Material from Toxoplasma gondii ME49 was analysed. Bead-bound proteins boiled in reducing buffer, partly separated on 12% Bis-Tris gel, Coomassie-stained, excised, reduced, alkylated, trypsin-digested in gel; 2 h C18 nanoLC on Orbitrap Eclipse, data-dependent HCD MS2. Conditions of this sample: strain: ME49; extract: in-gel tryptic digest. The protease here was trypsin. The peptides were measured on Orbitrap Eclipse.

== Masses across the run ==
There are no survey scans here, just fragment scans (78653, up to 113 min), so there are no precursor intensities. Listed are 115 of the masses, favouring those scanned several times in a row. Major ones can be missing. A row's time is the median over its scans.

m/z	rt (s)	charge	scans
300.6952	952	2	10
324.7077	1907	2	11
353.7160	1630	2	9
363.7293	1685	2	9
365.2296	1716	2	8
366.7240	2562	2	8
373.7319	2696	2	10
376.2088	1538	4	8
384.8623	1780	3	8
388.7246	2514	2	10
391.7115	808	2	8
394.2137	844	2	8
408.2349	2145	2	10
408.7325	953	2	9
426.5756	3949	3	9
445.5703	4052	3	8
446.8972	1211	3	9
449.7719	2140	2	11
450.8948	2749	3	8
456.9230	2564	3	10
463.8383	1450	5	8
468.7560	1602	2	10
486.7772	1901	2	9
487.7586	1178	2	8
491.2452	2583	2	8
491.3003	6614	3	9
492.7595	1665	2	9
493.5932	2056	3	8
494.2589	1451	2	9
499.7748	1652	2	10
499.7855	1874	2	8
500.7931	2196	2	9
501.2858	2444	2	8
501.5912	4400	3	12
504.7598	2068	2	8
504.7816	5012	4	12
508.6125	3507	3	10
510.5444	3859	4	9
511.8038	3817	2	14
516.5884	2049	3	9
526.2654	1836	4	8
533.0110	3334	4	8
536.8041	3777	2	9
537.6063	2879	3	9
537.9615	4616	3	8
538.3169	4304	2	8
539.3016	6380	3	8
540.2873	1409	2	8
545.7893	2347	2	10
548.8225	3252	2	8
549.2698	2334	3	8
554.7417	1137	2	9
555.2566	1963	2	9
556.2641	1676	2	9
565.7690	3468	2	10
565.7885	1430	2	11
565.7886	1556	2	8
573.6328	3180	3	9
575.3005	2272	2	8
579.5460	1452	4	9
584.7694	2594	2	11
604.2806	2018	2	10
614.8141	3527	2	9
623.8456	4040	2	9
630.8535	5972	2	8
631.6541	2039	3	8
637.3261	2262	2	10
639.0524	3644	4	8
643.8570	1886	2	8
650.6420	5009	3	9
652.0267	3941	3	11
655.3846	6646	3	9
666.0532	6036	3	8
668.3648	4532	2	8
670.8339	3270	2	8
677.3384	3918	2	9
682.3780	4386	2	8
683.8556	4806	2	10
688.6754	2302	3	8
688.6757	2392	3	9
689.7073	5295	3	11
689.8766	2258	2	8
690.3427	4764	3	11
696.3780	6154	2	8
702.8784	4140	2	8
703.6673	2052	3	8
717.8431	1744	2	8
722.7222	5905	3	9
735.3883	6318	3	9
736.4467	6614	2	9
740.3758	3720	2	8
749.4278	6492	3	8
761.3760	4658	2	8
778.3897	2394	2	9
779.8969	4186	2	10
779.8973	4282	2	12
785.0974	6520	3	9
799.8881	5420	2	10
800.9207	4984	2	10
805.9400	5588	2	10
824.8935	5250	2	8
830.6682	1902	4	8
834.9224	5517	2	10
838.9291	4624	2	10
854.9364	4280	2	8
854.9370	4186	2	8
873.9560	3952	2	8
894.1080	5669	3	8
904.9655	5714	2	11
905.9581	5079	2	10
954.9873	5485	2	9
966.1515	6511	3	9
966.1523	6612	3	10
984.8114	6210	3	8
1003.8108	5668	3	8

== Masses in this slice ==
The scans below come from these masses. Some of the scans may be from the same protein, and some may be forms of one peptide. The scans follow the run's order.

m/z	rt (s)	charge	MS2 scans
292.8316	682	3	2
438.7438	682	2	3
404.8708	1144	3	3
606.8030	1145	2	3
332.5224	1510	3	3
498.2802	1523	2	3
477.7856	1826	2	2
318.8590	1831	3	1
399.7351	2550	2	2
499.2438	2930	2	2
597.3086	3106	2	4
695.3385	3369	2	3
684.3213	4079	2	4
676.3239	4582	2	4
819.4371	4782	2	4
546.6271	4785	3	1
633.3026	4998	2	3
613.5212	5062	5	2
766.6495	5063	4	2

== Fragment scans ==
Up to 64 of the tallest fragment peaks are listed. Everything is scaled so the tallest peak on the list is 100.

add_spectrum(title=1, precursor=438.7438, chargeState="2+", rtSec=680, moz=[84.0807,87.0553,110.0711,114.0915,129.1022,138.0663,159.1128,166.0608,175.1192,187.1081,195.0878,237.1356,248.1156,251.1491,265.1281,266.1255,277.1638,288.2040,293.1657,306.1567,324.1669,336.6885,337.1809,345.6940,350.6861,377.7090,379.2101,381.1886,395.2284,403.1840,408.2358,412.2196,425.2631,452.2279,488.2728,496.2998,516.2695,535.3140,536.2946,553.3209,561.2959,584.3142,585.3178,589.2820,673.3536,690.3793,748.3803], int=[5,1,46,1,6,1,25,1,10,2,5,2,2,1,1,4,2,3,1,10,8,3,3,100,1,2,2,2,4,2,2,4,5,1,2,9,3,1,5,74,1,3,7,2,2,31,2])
Labelled peaks:
ion	m/z
y(1)+ +R	175.1192
y(2)+ +L	288.2040
y(3)+ +H	425.2631
y(4)+ +A	496.2998
y(5)+ +G	553.3209
y(5)++	277.1638
y(6)+ +H	690.3793
y(6)++	345.6940
y(7)++ +V	395.2284
b(2)+ +SV	187.1081
b(3)+ +H	324.1669
b(4)+ +G	381.1886
b(5)+ +A	452.2279
b(6)+ +H	589.2820
y(3)-NH3+	408.2358
y(5)-NH3+	536.2946
y(6)-NH3+	673.3536
y(6)-NH3++	337.1809
b(3)-H2O+	306.1567
a(2)+	159.1128
internal HG	195.0878
internal VH	237.1356
internal HL	251.1491
internal HGA	266.1255
internal GAHL	379.2101
internal HGAH	403.1840
imm. H	110.0711
Match: SVHGAHLR (prob. 0.99)
Protein: Acetyl-coenzyme A synthetase (TGME49_266640, A0A125YT21)

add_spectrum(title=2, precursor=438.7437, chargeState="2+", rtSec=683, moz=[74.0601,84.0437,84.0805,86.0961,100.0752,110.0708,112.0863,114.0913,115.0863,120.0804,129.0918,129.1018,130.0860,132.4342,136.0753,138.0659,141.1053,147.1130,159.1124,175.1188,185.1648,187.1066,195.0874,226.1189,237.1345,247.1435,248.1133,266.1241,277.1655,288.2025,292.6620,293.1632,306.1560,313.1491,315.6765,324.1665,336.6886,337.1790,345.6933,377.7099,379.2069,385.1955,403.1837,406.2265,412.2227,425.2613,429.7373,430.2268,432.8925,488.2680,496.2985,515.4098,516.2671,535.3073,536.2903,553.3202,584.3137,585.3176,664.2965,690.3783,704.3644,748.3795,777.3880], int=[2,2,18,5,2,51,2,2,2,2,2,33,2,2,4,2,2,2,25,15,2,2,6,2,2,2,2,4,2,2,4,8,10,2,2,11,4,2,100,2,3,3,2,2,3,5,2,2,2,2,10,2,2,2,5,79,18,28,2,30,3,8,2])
Same precursor as scan 1 and at about the same time. Shared peaks include scan 1's y(1)+, y(2)+, y(3)+, y(4)+, y(5)+, y(5)++, y(6)+ and y(6)++.
Labelled peaks:
ion	m/z
y(1)+ +R	175.1188
y(2)+ +L	288.2025
y(3)+ +H	425.2613
y(4)+ +A	496.2985
y(5)+ +G	553.3202
y(5)++	277.1655
y(6)+ +H	690.3783
y(6)++	345.6933
b(2)+ +SV	187.1066
b(3)+ +H	324.1665
y(5)-NH3+	536.2903
y(6)-NH3++	337.1790
b(3)-H2O+	306.1560
a(2)+	159.1124
precursor-H2O++	429.7373
precursor-NH3++	430.2268
internal HG	195.0874
internal VH	237.1345
internal HGA	266.1241
internal GAHL	379.2069
internal HGAH	403.1837
imm. L/I	86.0961
imm. H	110.0708
imm. R-NH3	112.0863
Match: SVHGAHLR (prob. 0.99)
Protein: Acetyl-coenzyme A synthetase (TGME49_266640, A0A125YT21)

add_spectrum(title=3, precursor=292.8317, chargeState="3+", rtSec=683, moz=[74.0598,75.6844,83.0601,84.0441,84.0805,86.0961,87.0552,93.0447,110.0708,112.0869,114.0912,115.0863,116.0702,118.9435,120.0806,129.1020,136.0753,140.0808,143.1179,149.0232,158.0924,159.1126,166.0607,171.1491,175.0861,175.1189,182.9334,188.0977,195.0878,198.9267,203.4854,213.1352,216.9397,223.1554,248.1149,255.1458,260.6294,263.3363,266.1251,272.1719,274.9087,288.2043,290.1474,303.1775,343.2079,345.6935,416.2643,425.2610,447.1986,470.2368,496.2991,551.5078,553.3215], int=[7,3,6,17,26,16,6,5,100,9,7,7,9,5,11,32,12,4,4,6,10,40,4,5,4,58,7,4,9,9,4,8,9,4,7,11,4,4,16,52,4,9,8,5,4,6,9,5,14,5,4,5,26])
Same neutral mass as scan 1, at another charge and at about the same time. Recurring here: that scan's y(1)+, y(2)+, y(3)+, y(4)+, y(5)+ and y(6)++.
Labelled peaks:
ion	m/z
y(1)+ +R	175.1189
y(2)+ +L	288.2043
y(3)+ +H	425.2610
y(3)++	213.1352
y(4)+ +A	496.2991
y(5)+ +G	553.3215
y(6)++ +H	345.6935
y(1)-NH3+	158.0924
a(2)+	159.1126
internal HG	195.0878
internal HGA	266.1251
imm. L/I	86.0961
imm. H	110.0708
imm. R-NH3	112.0869
Match: SVHGAHLR (prob. 0.99)
Protein: Acetyl-coenzyme A synthetase (TGME49_266640, A0A125YT21)

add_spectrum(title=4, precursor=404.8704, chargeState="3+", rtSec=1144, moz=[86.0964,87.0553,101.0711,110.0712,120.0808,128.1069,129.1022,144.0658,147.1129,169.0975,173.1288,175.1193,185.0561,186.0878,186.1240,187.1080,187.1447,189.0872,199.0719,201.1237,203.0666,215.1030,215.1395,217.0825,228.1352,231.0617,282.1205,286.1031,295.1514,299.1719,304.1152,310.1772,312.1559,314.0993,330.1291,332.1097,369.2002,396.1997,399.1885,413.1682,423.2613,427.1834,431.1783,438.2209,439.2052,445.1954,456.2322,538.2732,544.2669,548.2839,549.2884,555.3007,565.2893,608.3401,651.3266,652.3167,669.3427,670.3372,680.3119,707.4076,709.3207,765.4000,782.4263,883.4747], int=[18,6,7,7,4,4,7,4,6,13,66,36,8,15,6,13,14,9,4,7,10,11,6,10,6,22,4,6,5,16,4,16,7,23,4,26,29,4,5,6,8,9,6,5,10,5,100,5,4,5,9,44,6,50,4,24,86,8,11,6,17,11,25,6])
Labelled peaks:
ion	m/z
y(1)+ +R	175.1193
y(3)+ +GH	369.2002
y(4)+ +S	456.2322
y(5)+ +V	555.3007
y(6)+ +N	669.3427
y(7)+ +L	782.4263
y(8)+ +T	883.4747
b(2)+ +VD	215.1030
b(3)+ +D	330.1291
b(4)+ +T	431.1783
b(5)+ +L	544.2669
y(2)-NH3+	295.1514
y(4)-H2O+	438.2209
y(4)-NH3+	439.2052
y(5)-NH3+	538.2732
y(6)-H2O+	651.3266
y(6)-NH3+	652.3167
y(7)-NH3+	765.4000
b(4)-H2O+	413.1682
a(2)+	187.1080
internal TL-CO	187.1447
internal DT-CO	189.0872
internal DT-H2O	199.0719
internal DD-CO	203.0666
internal TL	215.1395
internal DT	217.0825
internal LN	228.1352
internal DD	231.0617
internal SGH	282.1205
internal DDT-H2O	314.0993
internal DDT	332.1097
internal DDTL	445.1954
imm. L/I	86.0964
imm. N	87.0553
imm. H	110.0712
Match: VDDTLNVSGHR (prob. 0.99)
Protein: Acetyl-coenzyme A synthetase (TGME49_266640, A0A125YT21)

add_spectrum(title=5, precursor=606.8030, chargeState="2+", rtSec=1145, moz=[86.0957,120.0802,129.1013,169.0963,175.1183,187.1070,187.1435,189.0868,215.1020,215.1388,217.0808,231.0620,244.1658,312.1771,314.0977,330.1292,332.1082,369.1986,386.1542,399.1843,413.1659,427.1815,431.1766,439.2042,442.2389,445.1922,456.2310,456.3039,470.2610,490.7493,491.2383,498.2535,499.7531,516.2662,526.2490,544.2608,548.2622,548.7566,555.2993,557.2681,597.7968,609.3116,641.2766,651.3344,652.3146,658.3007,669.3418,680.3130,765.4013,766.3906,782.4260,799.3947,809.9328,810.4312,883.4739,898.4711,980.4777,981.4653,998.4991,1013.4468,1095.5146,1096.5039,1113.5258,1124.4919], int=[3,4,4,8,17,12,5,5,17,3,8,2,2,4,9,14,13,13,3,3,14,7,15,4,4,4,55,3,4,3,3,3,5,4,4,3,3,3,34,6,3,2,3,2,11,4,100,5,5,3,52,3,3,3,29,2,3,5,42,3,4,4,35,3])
The same neutral mass as scan 4, in a different charge state and at about the same time. The peaks in common include scan 4's b(5)+, y(1)+, y(3)+, y(4)+, y(5)+, y(6)+, y(7)+ and y(8)+.
Labelled peaks:
ion	m/z
y(1)+ +R	175.1183
y(2)+ +H	312.1771
y(3)+ +G	369.1986
y(4)+ +S	456.2310
y(5)+ +V	555.2993
y(6)+ +N	669.3418
y(7)+ +L	782.4260
y(8)+ +T	883.4739
y(8)++	442.2389
y(9)+ +D	998.4991
y(9)++	499.7531
y(10)+ +D	1113.5258
y(10)++	557.2681
b(2)+ +VD	215.1020
b(3)+ +D	330.1292
b(4)+ +T	431.1766
b(5)+ +L	544.2608
b(6)+ +N	658.3007
y(4)-NH3+	439.2042
y(6)-H2O+	651.3344
y(6)-NH3+	652.3146
y(7)-NH3+	765.4013
y(9)-NH3+	981.4653
y(9)-H2O++	490.7493
y(9)-NH3++	491.2383
y(10)-H2O+	1095.5146
y(10)-NH3+	1096.5039
y(10)-H2O++	548.2622
y(10)-NH3++	548.7566
b(4)-H2O+	413.1659
b(5)-H2O+	526.2490
b(6)-NH3+	641.2766
a(2)+	187.1070
a(5)+	516.2662
precursor-H2O++	597.7968
internal TL-CO	187.1435
internal DT-CO	189.0868
internal TL	215.1388
internal DT	217.0808
internal DD	231.0620
internal DDT-H2O	314.0977
internal DDT	332.1082
internal DDTL	445.1922
imm. L/I	86.0957
Match: VDDTLNVSGHR (prob. 0.99)
Protein: Acetyl-coenzyme A synthetase (TGME49_266640, A0A125YT21)

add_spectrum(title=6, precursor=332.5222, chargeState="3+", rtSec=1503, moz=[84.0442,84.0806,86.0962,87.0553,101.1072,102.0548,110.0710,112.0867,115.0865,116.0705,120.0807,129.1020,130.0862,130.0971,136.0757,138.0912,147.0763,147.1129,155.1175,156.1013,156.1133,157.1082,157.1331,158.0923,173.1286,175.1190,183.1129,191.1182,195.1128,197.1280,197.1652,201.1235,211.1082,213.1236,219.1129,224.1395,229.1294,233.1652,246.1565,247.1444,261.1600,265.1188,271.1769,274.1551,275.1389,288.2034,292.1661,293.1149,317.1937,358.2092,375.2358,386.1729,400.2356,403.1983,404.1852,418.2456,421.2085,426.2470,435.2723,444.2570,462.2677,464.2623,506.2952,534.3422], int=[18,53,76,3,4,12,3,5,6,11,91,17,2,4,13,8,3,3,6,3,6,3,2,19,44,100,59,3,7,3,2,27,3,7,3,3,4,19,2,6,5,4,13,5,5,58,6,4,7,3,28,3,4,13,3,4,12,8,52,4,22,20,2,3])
Labelled peaks:
ion	m/z
y(1)+ +R	175.1190
y(2)+ +L	288.2034
y(3)+ +S	375.2358
y(4)+ +S	462.2677
b(2)+ +KY	292.1661
b(3)+ +E	421.2085
b(3)++	211.1082
y(1)-H2O+	157.1082
y(1)-NH3+	158.0923
y(2)-NH3+	271.1769
y(3)-NH3+	358.2092
y(4)-H2O+	444.2570
b(2)-H2O+	274.1551
b(2)-NH3+	275.1389
b(3)-H2O+	403.1983
b(3)-NH3+	404.1852
a(1)+	101.1072
internal LS-CO	173.1286
internal LS-H2O	183.1129
internal LS	201.1235
internal YE-CO	265.1188
internal YE	293.1149
imm. E-H2O	84.0442
imm. K-NH3	84.0806
imm. L/I	86.0962
imm. E	102.0548
imm. R-NH3	112.0867
imm. Y	136.0757
Match: KYELSSLR (prob. 0.99)
Protein: Acetyl-coenzyme A synthetase (TGME49_266640, A0A125YT21)

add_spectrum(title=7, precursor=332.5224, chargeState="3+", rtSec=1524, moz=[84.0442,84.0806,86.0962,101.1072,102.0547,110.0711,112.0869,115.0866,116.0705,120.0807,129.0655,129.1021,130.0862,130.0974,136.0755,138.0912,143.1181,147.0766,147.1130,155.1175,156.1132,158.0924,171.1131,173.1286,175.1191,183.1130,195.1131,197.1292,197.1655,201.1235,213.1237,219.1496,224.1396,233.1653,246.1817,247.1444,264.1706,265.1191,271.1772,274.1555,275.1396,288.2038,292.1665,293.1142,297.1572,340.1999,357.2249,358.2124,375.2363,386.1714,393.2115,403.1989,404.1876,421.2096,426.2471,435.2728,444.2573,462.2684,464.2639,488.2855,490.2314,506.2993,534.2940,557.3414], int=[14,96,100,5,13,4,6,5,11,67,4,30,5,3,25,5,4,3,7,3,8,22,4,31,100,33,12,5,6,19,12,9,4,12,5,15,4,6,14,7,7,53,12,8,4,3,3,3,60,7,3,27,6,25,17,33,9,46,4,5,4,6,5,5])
The same precursor as scan 6 and at about the same time. Recurring here: that scan's b(2)+, b(3)+, y(1)+, y(2)+, y(3)+ and y(4)+.
Labelled peaks:
ion	m/z
y(1)+ +R	175.1191
y(2)+ +L	288.2038
y(3)+ +S	375.2363
y(4)+ +S	462.2684
b(2)+ +KY	292.1665
b(3)+ +E	421.2096
b(4)+ +L	534.2940
y(1)-NH3+	158.0924
y(2)-NH3+	271.1772
y(3)-H2O+	357.2249
y(3)-NH3+	358.2124
y(4)-H2O+	444.2573
y(5)-H2O+	557.3414
b(2)-H2O+	274.1555
b(2)-NH3+	275.1396
b(3)-H2O+	403.1989
b(3)-NH3+	404.1876
a(1)+	101.1072
a(2)+	264.1706
a(3)+	393.2115
a(4)+	506.2993
internal LS-CO	173.1286
internal LS-H2O	183.1130
internal LS	201.1235
internal YE-CO	265.1191
internal YE	293.1142
imm. E-H2O	84.0442
imm. K-NH3	84.0806
imm. L/I	86.0962
imm. E	102.0547
imm. R-NH3	112.0869
imm. Y	136.0755
Match: KYELSSLR (prob. 0.99)
Protein: Acetyl-coenzyme A synthetase (TGME49_266640, A0A125YT21)

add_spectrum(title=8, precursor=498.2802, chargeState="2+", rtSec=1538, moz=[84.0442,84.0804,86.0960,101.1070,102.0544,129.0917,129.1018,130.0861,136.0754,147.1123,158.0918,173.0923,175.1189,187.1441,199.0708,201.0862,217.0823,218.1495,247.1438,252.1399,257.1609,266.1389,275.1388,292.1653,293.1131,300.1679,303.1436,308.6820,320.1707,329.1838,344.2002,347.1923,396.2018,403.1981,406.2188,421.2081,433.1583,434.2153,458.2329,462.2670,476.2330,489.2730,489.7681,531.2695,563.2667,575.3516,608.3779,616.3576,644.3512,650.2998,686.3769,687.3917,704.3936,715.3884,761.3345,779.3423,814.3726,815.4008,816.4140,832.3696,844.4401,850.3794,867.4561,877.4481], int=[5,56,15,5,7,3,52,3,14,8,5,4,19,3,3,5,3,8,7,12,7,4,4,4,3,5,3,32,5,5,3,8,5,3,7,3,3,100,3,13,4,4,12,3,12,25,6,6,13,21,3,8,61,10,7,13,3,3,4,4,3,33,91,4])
The same neutral mass as scan 7, at another charge and at about the same time. Shared peaks include that scan's b(2)+, b(3)+, y(1)+ and y(4)+.
Labelled peaks:
ion	m/z
y(1)+ +R	175.1189
y(4)+ +SSL	462.2670
y(5)+ +L	575.3516
y(6)+ +E	704.3936
y(7)+ +Y	867.4561
b(2)+ +KY	292.1653
b(3)+ +E	421.2081
y(1)-NH3+	158.0918
y(6)-H2O+	686.3769
b(2)-NH3+	275.1388
b(3)-H2O+	403.1981
a(1)+	101.1070
precursor-H2O++	489.2730
precursor-NH3++	489.7681
imm. E-H2O	84.0442
imm. K-NH3	84.0804
imm. L/I	86.0960
imm. E	102.0544
imm. Y	136.0754
Match: KYELSSLR (prob. 0.99)
Protein: Acetyl-coenzyme A synthetase (TGME49_266640, A0A125YT21)
Looks chimeric with: YRNPLAESSEEAK (3+), giving y(1)+ 147.1123, y(2)+ 218.1495, b(2)+ 320.1707, y(3)+ 347.1923, b(3)+ 434.2153, y(4)+ 476.2330, b(4)+ 531.2695, y(5)+ 563.2667, b(5)+ 644.3512, y(6)+ 650.2998, b(6)+ 715.3884, y(7)+ 779.3423, y(8)+ 850.3794

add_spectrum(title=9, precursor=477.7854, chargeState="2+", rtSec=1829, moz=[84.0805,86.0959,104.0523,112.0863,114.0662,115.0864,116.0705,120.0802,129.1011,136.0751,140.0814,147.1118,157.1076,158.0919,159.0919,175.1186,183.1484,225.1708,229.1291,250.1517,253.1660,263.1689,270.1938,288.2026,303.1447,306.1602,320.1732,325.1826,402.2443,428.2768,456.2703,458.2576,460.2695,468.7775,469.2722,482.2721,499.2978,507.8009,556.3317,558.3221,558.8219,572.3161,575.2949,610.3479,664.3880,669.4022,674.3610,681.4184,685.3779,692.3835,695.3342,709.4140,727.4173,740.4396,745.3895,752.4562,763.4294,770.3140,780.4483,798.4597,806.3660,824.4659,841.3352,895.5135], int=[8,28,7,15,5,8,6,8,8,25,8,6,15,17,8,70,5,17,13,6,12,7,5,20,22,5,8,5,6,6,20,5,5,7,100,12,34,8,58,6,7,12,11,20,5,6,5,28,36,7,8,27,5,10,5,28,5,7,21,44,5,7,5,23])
Labelled peaks:
ion	m/z
y(1)+ +R	175.1186
y(4)+ +GVA	402.2443
y(5)+ +P	499.2978
y(5)++	250.1517
y(6)+ +W	685.3779
y(7)+ +L	798.4597
b(2)+ +RL	270.1938
b(3)+ +W	456.2703
b(5)+ +PG	610.3479
b(6)+ +V	709.4140
b(7)+ +A	780.4483
y(1)-H2O+	157.1076
y(1)-NH3+	158.0919
y(2)-NH3+	229.1291
y(5)-NH3+	482.2721
b(2)-NH3+	253.1660
b(6)-NH3+	692.3835
b(7)-NH3+	763.4294
a(3)+	428.2768
a(6)+	681.4184
a(7)+	752.4562
precursor-H2O++	468.7775
precursor-NH3++	469.2722
imm. L/I	86.0959
imm. R-NH3	112.0863
imm. W	159.0919
Match: RLWPGVAR (prob. 0.99)
Protein: Acetyl-coenzyme A synthetase (TGME49_266640, A0A125YT21)

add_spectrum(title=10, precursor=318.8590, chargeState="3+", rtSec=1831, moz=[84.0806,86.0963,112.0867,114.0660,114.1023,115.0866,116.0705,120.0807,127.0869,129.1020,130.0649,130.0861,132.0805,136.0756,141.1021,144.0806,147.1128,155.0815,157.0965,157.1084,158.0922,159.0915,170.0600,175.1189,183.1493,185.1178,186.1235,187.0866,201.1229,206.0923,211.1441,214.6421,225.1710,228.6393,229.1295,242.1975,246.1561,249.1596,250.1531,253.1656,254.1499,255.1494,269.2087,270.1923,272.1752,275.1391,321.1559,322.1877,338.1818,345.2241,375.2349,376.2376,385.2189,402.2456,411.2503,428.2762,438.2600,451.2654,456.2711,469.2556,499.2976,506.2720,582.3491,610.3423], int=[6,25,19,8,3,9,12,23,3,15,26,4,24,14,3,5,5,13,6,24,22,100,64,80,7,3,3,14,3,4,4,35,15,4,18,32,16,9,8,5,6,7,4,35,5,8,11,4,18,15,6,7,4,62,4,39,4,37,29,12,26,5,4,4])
Same neutral mass as scan 9, at another charge and at about the same time. Shared peaks include scan 9's b(2)+, b(3)+, b(5)+, y(1)+, y(4)+, y(5)+ and y(5)++.
Labelled peaks:
ion	m/z
y(1)+ +R	175.1189
y(2)+ +A	246.1561
y(3)+ +V	345.2241
y(4)+ +G	402.2456
y(5)+ +P	499.2976
y(5)++	250.1531
b(2)+ +RL	270.1923
b(3)+ +W	456.2711
b(3)++	228.6393
b(5)+ +PG	610.3423
y(1)-H2O+	157.1084
y(1)-NH3+	158.0922
y(2)-NH3+	229.1295
y(4)-NH3+	385.2189
b(2)-NH3+	253.1656
b(2)-NH3++	127.0869
b(3)-H2O+	438.2600
a(2)+	242.1975
a(3)+	428.2762
a(5)+	582.3491
internal GV-CO	129.1020
internal PG	155.0815
internal GV	157.0965
internal PGV	254.1499
imm. L/I	86.0963
imm. R-NH3	112.0867
imm. W	159.0915
Match: RLWPGVAR (prob. 0.99)
Protein: Acetyl-coenzyme A synthetase (TGME49_266640, A0A125YT21)

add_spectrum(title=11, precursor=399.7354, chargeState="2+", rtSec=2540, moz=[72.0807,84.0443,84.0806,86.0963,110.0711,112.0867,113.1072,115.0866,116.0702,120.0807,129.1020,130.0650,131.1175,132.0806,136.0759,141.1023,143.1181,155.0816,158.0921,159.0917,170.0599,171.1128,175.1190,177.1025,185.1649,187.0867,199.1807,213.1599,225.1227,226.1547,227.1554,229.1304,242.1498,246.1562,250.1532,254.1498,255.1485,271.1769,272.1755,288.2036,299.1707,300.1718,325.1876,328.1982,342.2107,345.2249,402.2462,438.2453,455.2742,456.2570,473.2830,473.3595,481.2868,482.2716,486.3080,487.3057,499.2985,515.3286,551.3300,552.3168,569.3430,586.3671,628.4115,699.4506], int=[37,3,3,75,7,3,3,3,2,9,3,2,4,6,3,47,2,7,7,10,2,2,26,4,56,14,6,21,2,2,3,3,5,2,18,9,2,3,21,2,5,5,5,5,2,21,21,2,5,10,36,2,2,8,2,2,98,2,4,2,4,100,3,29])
Compared with scan 10, this peptide measures about 156.10 Da lighter. Shared peaks include scan 10's y(1)+, y(2)+, y(3)+, y(4)+, y(5)+ and y(5)++. Shifted by that mass: that scan's b(3)+ to 300.1718 (b(2)+ here).
Labelled peaks:
ion	m/z
y(1)+ +R	175.1190
y(2)+ +A	246.1562
y(3)+ +V	345.2249
y(4)+ +G	402.2462
y(5)+ +P	499.2985
y(5)++	250.1532
b(2)+ +LW	300.1718
y(1)-NH3+	158.0921
y(2)-NH3+	229.1304
y(3)-NH3+	328.1982
y(5)-NH3+	482.2716
a(2)+	272.1755
internal VA-CO	143.1181
internal PG	155.0816
internal VA	171.1128
internal PGV	254.1498
internal PGVA	325.1876
imm. V	72.0807
imm. L/I	86.0963
imm. R-NH3	112.0867
imm. W	159.0917
Match: LWPGVAR (prob. 0.99)
Protein: Acetyl-coenzyme A synthetase (TGME49_266640, A0A125YT21)

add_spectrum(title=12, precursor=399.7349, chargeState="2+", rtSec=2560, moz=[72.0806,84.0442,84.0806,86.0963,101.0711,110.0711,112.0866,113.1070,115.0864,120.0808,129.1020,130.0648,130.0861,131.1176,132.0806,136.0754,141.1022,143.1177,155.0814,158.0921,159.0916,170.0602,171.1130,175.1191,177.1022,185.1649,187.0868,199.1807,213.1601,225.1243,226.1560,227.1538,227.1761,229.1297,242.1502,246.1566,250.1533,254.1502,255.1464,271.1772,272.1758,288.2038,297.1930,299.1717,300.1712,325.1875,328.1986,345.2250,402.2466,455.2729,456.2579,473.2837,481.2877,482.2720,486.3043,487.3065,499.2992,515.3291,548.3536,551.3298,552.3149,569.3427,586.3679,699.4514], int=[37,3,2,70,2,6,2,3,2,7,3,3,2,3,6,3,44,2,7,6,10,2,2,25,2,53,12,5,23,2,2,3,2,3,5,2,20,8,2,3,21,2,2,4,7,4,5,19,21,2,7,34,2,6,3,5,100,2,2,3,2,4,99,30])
Same precursor as scan 11 and at about the same time. The peaks in common include that scan's b(2)+, y(1)+, y(2)+, y(3)+, y(4)+, y(5)+ and y(5)++.
Labelled peaks:
ion	m/z
y(1)+ +R	175.1191
y(2)+ +A	246.1566
y(3)+ +V	345.2250
y(4)+ +G	402.2466
y(5)+ +P	499.2992
y(5)++	250.1533
b(2)+ +LW	300.1712
y(1)-NH3+	158.0921
y(2)-NH3+	229.1297
y(3)-NH3+	328.1986
y(5)-NH3+	482.2720
a(2)+	272.1758
internal VA-CO	143.1177
internal PG	155.0814
internal VA	171.1130
internal PGV	254.1502
internal PGVA	325.1875
imm. V	72.0806
imm. L/I	86.0963
imm. R-NH3	112.0866
imm. W	159.0916
Match: LWPGVAR (prob. 0.99)
Protein: Acetyl-coenzyme A synthetase (TGME49_266640, A0A125YT21)

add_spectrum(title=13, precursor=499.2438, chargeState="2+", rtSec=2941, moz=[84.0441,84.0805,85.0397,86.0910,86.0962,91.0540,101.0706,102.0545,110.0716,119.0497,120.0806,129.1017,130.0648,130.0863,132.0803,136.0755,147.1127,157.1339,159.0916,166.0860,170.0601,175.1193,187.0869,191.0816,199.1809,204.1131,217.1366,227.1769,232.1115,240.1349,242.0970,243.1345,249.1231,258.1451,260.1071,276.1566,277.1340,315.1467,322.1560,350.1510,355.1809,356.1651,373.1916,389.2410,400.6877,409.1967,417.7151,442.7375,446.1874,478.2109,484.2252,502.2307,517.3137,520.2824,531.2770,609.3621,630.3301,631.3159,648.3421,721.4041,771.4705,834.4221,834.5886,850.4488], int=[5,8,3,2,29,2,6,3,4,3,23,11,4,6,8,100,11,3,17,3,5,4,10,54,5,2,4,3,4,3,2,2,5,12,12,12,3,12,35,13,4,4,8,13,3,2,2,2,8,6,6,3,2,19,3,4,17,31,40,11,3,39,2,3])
Labelled peaks:
ion	m/z
y(1)+ +K	147.1127
y(2)+ +E	276.1566
y(3)+ +I	389.2410
y(4)+ +M	520.2824
y(5)+ +Q	648.3421
y(6)+ +W	834.4221
y(6)++	417.7151
b(2)+ +YW	350.1510
b(3)+ +Q	478.2109
y(1)-H2O+	129.1017
y(1)-NH3+	130.0863
y(2)-H2O+	258.1451
y(5)-H2O+	630.3301
y(5)-NH3+	631.3159
y(6)-NH3++	409.1967
a(2)+	322.1560
internal QM-CO	232.1115
internal IE	243.1345
internal QM	260.1071
internal WQ	315.1467
internal QMI	373.1916
internal WQM	446.1874
imm. E-H2O	84.0441
imm. K-NH3	84.0805
imm. L/I	86.0962
imm. Q	101.0706
imm. E	102.0545
imm. Y	136.0755
imm. W	159.0916
Match: YWQMIEK (prob. 0.99)
Protein: Acetyl-coenzyme A synthetase (TGME49_266640, A0A125YT21)

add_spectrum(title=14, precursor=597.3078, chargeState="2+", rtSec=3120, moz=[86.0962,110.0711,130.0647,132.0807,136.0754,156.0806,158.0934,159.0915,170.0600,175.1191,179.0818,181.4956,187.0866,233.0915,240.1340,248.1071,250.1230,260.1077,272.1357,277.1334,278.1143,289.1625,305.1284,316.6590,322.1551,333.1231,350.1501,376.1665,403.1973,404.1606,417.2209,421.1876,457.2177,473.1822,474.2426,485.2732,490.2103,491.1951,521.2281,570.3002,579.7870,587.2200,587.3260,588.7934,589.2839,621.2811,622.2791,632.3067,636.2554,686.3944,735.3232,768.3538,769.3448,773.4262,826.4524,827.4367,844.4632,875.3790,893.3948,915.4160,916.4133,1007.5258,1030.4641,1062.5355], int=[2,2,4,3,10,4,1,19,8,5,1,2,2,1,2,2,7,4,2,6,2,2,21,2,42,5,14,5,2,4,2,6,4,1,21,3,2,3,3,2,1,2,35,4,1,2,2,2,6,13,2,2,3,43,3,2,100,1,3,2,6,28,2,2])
Labelled peaks:
ion	m/z
y(1)+ +R	175.1191
y(2)+ +N	289.1625
y(3)+ +Q	417.2209
y(4)+ +G	474.2426
y(5)+ +I	587.3260
y(6)+ +V	686.3944
y(7)+ +S	773.4262
y(8)+ +A	844.4632
y(9)+ +Y	1007.5258
b(2)+ +WY	350.1501
b(3)+ +A	421.1876
y(1)-NH3+	158.0934
y(2)-NH3+	272.1357
y(4)-NH3+	457.2177
y(5)-NH3+	570.3002
y(8)-H2O+	826.4524
y(8)-NH3+	827.4367
b(4)-H2O+	490.2103
a(2)+	322.1551
precursor-NH3++	588.7934
imm. L/I	86.0962
imm. Y	136.0754
imm. W	159.0915
Match: WYASVIGQNR (prob. 0.99)
Protein: Acetyl-coenzyme A synthetase (TGME49_266640, A0A125YT21)

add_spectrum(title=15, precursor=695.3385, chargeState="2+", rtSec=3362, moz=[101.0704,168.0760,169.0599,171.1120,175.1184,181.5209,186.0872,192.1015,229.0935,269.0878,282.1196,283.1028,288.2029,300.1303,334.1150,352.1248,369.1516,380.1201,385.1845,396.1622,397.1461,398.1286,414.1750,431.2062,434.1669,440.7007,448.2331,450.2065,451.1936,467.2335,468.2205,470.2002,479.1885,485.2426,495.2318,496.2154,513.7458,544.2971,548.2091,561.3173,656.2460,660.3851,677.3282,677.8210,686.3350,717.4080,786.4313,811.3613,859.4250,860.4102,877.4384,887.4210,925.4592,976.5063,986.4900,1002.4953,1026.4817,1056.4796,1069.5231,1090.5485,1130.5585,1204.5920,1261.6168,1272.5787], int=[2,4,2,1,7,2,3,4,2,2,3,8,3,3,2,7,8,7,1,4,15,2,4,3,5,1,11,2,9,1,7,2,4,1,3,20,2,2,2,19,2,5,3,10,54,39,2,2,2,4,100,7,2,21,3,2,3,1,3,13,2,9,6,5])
Labelled peaks:
ion	m/z
y(1)+ +R	175.1184
y(2)+ +I	288.2029
y(3)+ +C[Carbamidomethyl]	448.2331
y(4)+ +L	561.3173
y(5)+ +V	660.3851
y(6)+ +G	717.4080
y(7)+ +C[Carbamidomethyl]	877.4384
y(8)+ +V	976.5063
y(9)+ +N	1090.5485
y(10)+ +N	1204.5920
y(11)+ +G	1261.6168
b(2)+ +QG	186.0872
b(3)+ +N	300.1303
b(4)+ +N	414.1750
y(3)-NH3+	431.2062
y(7)-NH3+	860.4102
b(2)-H2O+	168.0760
b(2)-NH3+	169.0599
b(3)-H2O+	282.1196
b(3)-NH3+	283.1028
b(4)-H2O+	396.1622
b(4)-NH3+	397.1461
b(5)-H2O+	495.2318
b(5)-NH3+	496.2154
b(6)-NH3+	656.2460
a(1)+	101.0704
precursor-H2O++	686.3350
internal NN	229.0935
internal GNNV	385.1845
Match: QGNNVC[Carbamidomethyl]GVLC[Carbamidomethyl]IR (prob. 0.99)
Protein: Acetyl-coenzyme A synthetase (TGME49_266640, A0A125YT21)

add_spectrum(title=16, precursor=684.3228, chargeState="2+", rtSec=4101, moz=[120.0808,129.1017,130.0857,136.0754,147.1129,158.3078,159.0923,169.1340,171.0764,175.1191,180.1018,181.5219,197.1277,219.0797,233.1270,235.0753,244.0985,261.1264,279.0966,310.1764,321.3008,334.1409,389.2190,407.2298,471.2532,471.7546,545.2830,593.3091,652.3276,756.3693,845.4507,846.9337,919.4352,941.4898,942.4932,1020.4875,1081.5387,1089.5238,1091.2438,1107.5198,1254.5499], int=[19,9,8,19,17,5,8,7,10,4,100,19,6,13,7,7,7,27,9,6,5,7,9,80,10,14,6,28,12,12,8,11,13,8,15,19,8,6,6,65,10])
Labelled peaks:
ion	m/z
y(1)+ +K	147.1129
y(2)+ +Y	310.1764
y(3)+ +P	407.2298
y(4)+ +W	593.3091
y(5)+ +Y	756.3693
y(6)+ +Y	919.4352
y(7)+ +T	1020.4875
y(8)+ +S	1107.5198
y(9)+ +M[Oxidation]	1254.5499
b(2)+ +LM[Oxidation]	261.1264
y(1)-H2O+	129.1017
y(1)-NH3+	130.0857
y(3)-H2O+	389.2190
b(2)-CH4SO+	197.1277
internal M[Oxidation]S	235.0753
imm. Y	136.0754
imm. W	159.0923
Match: LM[Oxidation]STYYWPYK (prob. 0.99)
Protein: Acetyl-coenzyme A synthetase (TGME49_266640, A0A125YT21)

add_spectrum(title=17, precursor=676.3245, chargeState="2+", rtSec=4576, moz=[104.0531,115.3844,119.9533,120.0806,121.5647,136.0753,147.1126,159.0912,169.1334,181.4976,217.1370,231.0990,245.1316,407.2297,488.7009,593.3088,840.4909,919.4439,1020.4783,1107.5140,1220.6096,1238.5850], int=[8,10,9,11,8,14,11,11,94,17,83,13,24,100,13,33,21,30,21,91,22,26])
Compared with scan 16, this peptide measures about 16.00 Da lighter. Recurring here: that scan's y(1)+, y(3)+, y(4)+, y(6)+, y(7)+ and y(8)+. Moved by the same mass: that scan's b(2)+ to 245.1316.
Labelled peaks:
ion	m/z
y(1)+ +K	147.1126
y(3)+ +PY	407.2297
y(4)+ +W	593.3088
y(6)+ +YY	919.4439
y(7)+ +T	1020.4783
y(8)+ +S	1107.5140
b(2)+ +LM	245.1316
a(2)+	217.1370
imm. M	104.0531
imm. Y	136.0753
imm. W	159.0912
Match: LMSTYYWPYK (prob. 0.99)
Protein: Acetyl-coenzyme A synthetase (TGME49_266640, A0A125YT21)

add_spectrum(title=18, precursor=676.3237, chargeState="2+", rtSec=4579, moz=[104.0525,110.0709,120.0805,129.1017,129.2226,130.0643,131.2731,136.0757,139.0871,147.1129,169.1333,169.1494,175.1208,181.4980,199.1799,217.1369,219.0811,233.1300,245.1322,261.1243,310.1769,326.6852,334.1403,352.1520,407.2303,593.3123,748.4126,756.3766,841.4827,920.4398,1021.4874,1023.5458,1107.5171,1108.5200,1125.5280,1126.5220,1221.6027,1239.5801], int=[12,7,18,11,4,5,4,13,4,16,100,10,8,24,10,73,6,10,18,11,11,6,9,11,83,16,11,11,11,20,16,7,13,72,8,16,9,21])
Same precursor as scan 17 and at about the same time. The peaks in common include that scan's b(2)+, y(1)+, y(3)+, y(4)+ and y(8)+.
Labelled peaks:
ion	m/z
y(1)+ +K	147.1129
y(2)+ +Y	310.1769
y(3)+ +P	407.2303
y(4)+ +W	593.3123
y(5)+ +Y	756.3766
y(8)+ +STY	1107.5171
b(2)+ +LM	245.1322
y(1)-H2O+	129.1017
a(2)+	217.1369
internal STY-H2O	334.1403
internal STY	352.1520
imm. M	104.0525
imm. Y	136.0757
Match: LMSTYYWPYK (prob. 0.99)
Protein: Acetyl-coenzyme A synthetase (TGME49_266640, A0A125YT21)

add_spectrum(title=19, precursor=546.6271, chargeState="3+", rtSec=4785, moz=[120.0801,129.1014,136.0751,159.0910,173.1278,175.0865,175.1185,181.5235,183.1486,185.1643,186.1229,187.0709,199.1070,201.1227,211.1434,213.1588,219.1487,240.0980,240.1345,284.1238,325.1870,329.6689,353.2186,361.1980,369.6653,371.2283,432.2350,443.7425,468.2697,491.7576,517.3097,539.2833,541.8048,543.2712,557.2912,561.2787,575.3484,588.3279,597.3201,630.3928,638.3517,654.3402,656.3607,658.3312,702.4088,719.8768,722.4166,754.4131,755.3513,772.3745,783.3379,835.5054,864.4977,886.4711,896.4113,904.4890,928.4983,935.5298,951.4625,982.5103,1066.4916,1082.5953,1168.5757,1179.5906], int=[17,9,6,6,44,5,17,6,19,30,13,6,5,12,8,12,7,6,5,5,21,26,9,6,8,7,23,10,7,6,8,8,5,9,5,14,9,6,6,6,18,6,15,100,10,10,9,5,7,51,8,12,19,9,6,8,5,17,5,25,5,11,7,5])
Labelled peaks:
ion	m/z
y(1)+ +R	175.1185
y(2)+ +W	361.1980
y(3)+ +A	432.2350
y(4)+ +E	561.2787
y(5)+ +P	658.3312
y(5)++	329.6689
y(6)+ +N	772.3745
y(8)+ +PI	982.5103
y(8)++	491.7576
y(10)+ +GE	1168.5757
b(2)+ +VL	213.1588
b(4)+ +GT	371.2283
b(7)+ +VGE	656.3607
y(4)-H2O+	543.2712
y(6)-NH3+	755.3513
b(4)-H2O+	353.2186
b(7)-H2O+	638.3517
a(2)+	185.1643
internal TV-CO	173.1278
internal PI-CO	183.1486
internal GE	187.0709
internal TV	201.1227
internal PI	211.1434
internal GEP	284.1238
internal PIN	325.1870
imm. W	159.0910
Match: VLGTVGEPINPEAWR (prob. 0.99)
Protein: Acetyl-coenzyme A synthetase (TGME49_266640, A0A125YT21)

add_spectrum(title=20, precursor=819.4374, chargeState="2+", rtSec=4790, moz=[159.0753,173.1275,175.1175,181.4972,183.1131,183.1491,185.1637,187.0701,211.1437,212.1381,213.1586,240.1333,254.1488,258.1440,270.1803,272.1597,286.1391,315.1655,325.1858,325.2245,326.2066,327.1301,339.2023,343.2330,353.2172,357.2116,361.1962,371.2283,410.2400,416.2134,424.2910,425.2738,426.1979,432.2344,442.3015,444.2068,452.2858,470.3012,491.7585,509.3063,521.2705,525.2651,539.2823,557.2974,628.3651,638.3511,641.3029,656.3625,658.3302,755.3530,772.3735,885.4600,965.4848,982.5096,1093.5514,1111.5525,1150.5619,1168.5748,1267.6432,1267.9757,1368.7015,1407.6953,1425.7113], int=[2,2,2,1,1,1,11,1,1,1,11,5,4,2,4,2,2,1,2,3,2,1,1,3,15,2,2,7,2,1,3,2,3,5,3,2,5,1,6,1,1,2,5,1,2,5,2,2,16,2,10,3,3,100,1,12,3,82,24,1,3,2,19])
Same neutral mass as scan 19, in a different charge state and at about the same time. The peaks in common include scan 19's y(1)+, y(2)+, y(3)+, y(5)+, y(6)+, y(8)+, y(8)++ and y(10)+.
Labelled peaks:
ion	m/z
y(1)+ +R	175.1175
y(2)+ +W	361.1962
y(3)+ +A	432.2344
y(5)+ +PE	658.3302
y(6)+ +N	772.3735
y(7)+ +I	885.4600
y(8)+ +P	982.5096
y(8)++	491.7585
y(9)+ +E	1111.5525
y(10)+ +G	1168.5748
y(11)+ +V	1267.6432
y(12)+ +T	1368.7015
y(13)+ +G	1425.7113
b(2)+ +VL	213.1586
b(3)+ +G	270.1803
b(4)+ +T	371.2283
b(5)+ +V	470.3012
b(7)+ +GE	656.3625
y(5)-NH3+	641.3029
y(6)-NH3+	755.3530
y(8)-NH3+	965.4848
y(9)-H2O+	1093.5514
y(10)-H2O+	1150.5619
y(13)-H2O+	1407.6953
b(4)-H2O+	353.2172
b(5)-H2O+	452.2858
b(6)-H2O+	509.3063
b(7)-H2O+	638.3511
a(2)+	185.1637
a(4)+	343.2330
a(5)+	442.3015
a(7)+	628.3651
internal GT	159.0753
internal PI-CO	183.1491
internal GE	187.0701
internal PI	211.1437
internal GTV-H2O	240.1333
internal LGT-H2O	254.1488
internal GTV	258.1440
internal LGT	272.1597
internal VGE	286.1391
internal GTVG	315.1655
internal PIN	325.1858
Match: VLGTVGEPINPEAWR (prob. 0.99)
Protein: Acetyl-coenzyme A synthetase (TGME49_266640, A0A125YT21)

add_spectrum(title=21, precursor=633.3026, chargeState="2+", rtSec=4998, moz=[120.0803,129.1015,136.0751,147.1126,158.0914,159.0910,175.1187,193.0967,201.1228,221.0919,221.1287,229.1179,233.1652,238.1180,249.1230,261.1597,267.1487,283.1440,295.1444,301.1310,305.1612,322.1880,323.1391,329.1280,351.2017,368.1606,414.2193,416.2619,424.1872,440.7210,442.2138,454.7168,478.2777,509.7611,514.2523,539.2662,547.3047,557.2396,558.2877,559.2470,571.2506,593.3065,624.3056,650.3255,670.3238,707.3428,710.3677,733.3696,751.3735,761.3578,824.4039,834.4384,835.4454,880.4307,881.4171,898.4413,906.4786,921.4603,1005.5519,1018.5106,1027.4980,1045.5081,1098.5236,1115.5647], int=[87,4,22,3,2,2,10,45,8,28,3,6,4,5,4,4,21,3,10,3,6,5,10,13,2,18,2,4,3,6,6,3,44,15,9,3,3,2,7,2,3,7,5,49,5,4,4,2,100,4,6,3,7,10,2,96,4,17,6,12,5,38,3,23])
Labelled peaks:
ion	m/z
y(1)+ +R	175.1187
y(2)+ +F	322.1880
y(4)+ +GV	478.2777
y(5)+ +D	593.3065
y(6)+ +G	650.3255
y(7)+ +T	751.3735
y(8)+ +F	898.4413
y(9)+ +F	1045.5081
b(2)+ +GY	221.0919
b(3)+ +F	368.1606
y(1)-NH3+	158.0914
y(2)-NH3+	305.1612
y(7)-H2O+	733.3696
y(8)-H2O+	880.4307
y(8)-NH3+	881.4171
y(8)-H2O++	440.7210
y(9)-H2O+	1027.4980
y(9)-H2O++	514.2523
a(2)+	193.0967
internal FT-CO	221.1287
internal FT	249.1230
internal FF-CO	267.1487
internal FF	295.1444
imm. F	120.0803
imm. Y	136.0751
Match: GYFFTGDGVFR (prob. 0.99)
Protein: Acetyl-coenzyme A synthetase (TGME49_266640, A0A125YT21)

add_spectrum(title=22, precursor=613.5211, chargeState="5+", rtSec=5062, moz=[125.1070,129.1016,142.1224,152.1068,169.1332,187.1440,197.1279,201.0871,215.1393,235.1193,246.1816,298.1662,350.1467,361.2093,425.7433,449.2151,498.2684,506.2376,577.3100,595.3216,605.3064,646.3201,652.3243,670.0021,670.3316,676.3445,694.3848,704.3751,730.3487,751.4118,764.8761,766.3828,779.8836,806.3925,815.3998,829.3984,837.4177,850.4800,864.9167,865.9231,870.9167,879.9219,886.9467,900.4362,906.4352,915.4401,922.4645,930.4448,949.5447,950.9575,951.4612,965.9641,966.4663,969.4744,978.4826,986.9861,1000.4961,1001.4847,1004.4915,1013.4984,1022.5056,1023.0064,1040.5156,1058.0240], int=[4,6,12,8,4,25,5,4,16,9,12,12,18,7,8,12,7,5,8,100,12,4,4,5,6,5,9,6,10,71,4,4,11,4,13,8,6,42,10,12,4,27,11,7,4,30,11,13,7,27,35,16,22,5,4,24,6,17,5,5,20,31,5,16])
Labelled peaks:
ion	m/z
y(2)+ +VK	246.1816
y(3)+ +D	361.2093
y(4)+ +H	498.2684
y(5)+ +P	595.3216
y(5)++	298.1662
y(6)+ +V	694.3848
y(7)+ +G	751.4118
y(8)+ +V	850.4800
y(8)++	425.7433
y(9)+ +V	949.5447
b(2)+ +LT	215.1393
b(15)++	837.4177
b(16)++ +V	886.9467
b(17)++ +A	922.4645
b(18)++ +E	986.9861
b(19)++ +A	1022.5056
b(20)++ +A	1058.0240
y(1)-H2O+	129.1016
y(5)-H2O+	577.3100
b(2)-H2O+	197.1279
b(19)-H2O++	1013.4984
a(2)+	187.1440
internal AE	201.0871
internal PH	235.1193
internal PHD	350.1467
internal VPHD	449.2151
b(19)++ isotope	1023.0064
Match: LTTAEIEHALVQHDDVAEAAVVGVPHDVK (prob. 0.99)
Protein: Acetyl-coenzyme A synthetase (TGME49_266640, A0A125YT21)

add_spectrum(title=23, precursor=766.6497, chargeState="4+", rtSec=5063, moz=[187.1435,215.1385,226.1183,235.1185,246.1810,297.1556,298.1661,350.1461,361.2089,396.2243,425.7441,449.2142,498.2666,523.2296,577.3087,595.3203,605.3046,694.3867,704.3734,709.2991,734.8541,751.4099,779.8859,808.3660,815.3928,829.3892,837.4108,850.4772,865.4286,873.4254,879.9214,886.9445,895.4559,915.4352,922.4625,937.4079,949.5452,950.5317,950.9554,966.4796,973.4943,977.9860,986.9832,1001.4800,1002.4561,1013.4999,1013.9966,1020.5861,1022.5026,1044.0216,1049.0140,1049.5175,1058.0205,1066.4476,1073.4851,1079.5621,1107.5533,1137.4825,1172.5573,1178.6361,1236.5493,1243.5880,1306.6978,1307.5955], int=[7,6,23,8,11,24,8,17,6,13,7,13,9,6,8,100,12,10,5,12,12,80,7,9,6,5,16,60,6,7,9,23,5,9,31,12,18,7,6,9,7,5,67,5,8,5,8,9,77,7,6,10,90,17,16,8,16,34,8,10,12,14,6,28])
The same neutral mass as scan 22, in a different charge state and at about the same time. Shared peaks include scan 22's y(4)+, y(5)+, y(5)++, y(6)+, y(7)+, y(8)+, y(8)++ and y(9)+.
Labelled peaks:
ion	m/z
y(2)+ +VK	246.1810
y(3)+ +D	361.2089
y(4)+ +H	498.2666
y(5)+ +P	595.3203
y(5)++	298.1661
y(6)+ +V	694.3867
y(7)+ +G	751.4099
y(8)+ +V	850.4772
y(8)++	425.7441
y(9)+ +V	949.5452
y(10)+ +A	1020.5861
b(2)+ +LT	215.1385
b(8)+	895.4559
b(9)+ +A	966.4796
b(10)+ +L	1079.5621
b(11)+ +V	1178.6361
b(12)+ +Q	1306.6978
b(15)++ +HDD	837.4108
b(16)++ +V	886.9445
b(17)++ +A	922.4625
b(18)++ +E	986.9832
b(19)++ +A	1022.5026
b(20)++ +A	1058.0205
b(21)++ +V	1107.5533
y(5)-H2O+	577.3087
b(18)-H2O++	977.9860
b(19)-H2O++	1013.4999
b(19)-NH3++	1013.9966
b(20)-H2O++	1049.0140
a(2)+	187.1435
internal PH	235.1185
internal PHD	350.1461
internal VPHD	449.2142
b(20)-H2O++ isotope	1049.5175
Match: LTTAEIEHALVQHDDVAEAAVVGVPHDVK (prob. 0.99)
Protein: Acetyl-coenzyme A synthetase (TGME49_266640, A0A125YT21)

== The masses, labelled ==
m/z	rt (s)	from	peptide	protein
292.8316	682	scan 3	SVHGAHLR	Acetyl-coenzyme A synthetase (A0A125YT21)
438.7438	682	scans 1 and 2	SVHGAHLR	Acetyl-coenzyme A synthetase (A0A125YT21)
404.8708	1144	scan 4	VDDTLNVSGHR	Acetyl-coenzyme A synthetase (A0A125YT21)
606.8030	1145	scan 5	VDDTLNVSGHR	Acetyl-coenzyme A synthetase (A0A125YT21)
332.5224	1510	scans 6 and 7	KYELSSLR	Acetyl-coenzyme A synthetase (A0A125YT21)
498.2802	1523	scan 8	KYELSSLR	Acetyl-coenzyme A synthetase (A0A125YT21)
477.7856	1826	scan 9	RLWPGVAR	Acetyl-coenzyme A synthetase (A0A125YT21)
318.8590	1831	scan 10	RLWPGVAR	Acetyl-coenzyme A synthetase (A0A125YT21)
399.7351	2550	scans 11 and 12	LWPGVAR	Acetyl-coenzyme A synthetase (A0A125YT21)
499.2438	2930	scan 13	YWQMIEK	Acetyl-coenzyme A synthetase (A0A125YT21)
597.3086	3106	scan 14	WYASVIGQNR	Acetyl-coenzyme A synthetase (A0A125YT21)
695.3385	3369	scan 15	QGNNVC[Carbamidomethyl]GVLC[Carbamidomethyl]IR	Acetyl-coenzyme A synthetase (A0A125YT21)
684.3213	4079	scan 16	LM[Oxidation]STYYWPYK	Acetyl-coenzyme A synthetase (A0A125YT21)
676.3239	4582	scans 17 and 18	LMSTYYWPYK	Acetyl-coenzyme A synthetase (A0A125YT21)
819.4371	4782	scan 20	VLGTVGEPINPEAWR	Acetyl-coenzyme A synthetase (A0A125YT21)
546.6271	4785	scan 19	VLGTVGEPINPEAWR	Acetyl-coenzyme A synthetase (A0A125YT21)
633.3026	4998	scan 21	GYFFTGDGVFR	Acetyl-coenzyme A synthetase (A0A125YT21)
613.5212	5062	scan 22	LTTAEIEHALVQHDDVAEAAVVGVPHDVK	Acetyl-coenzyme A synthetase (A0A125YT21)
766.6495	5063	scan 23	LTTAEIEHALVQHDDVAEAAVVGVPHDVK	Acetyl-coenzyme A synthetase (A0A125YT21)

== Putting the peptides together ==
- Scans 1, 2, 3, 4, 5, 6, 7, 8, 9, 10, 11, 12, 13, 14, 15, 16, 17, 18, 19, 20, 21, 22 and 23: 12 peptides of Acetyl-coenzyme A synthetase (TGME49_266640, A0A125YT21). These scans cover residues 398-404, 430-462, 514-562 and 574-613 of its 714 residues.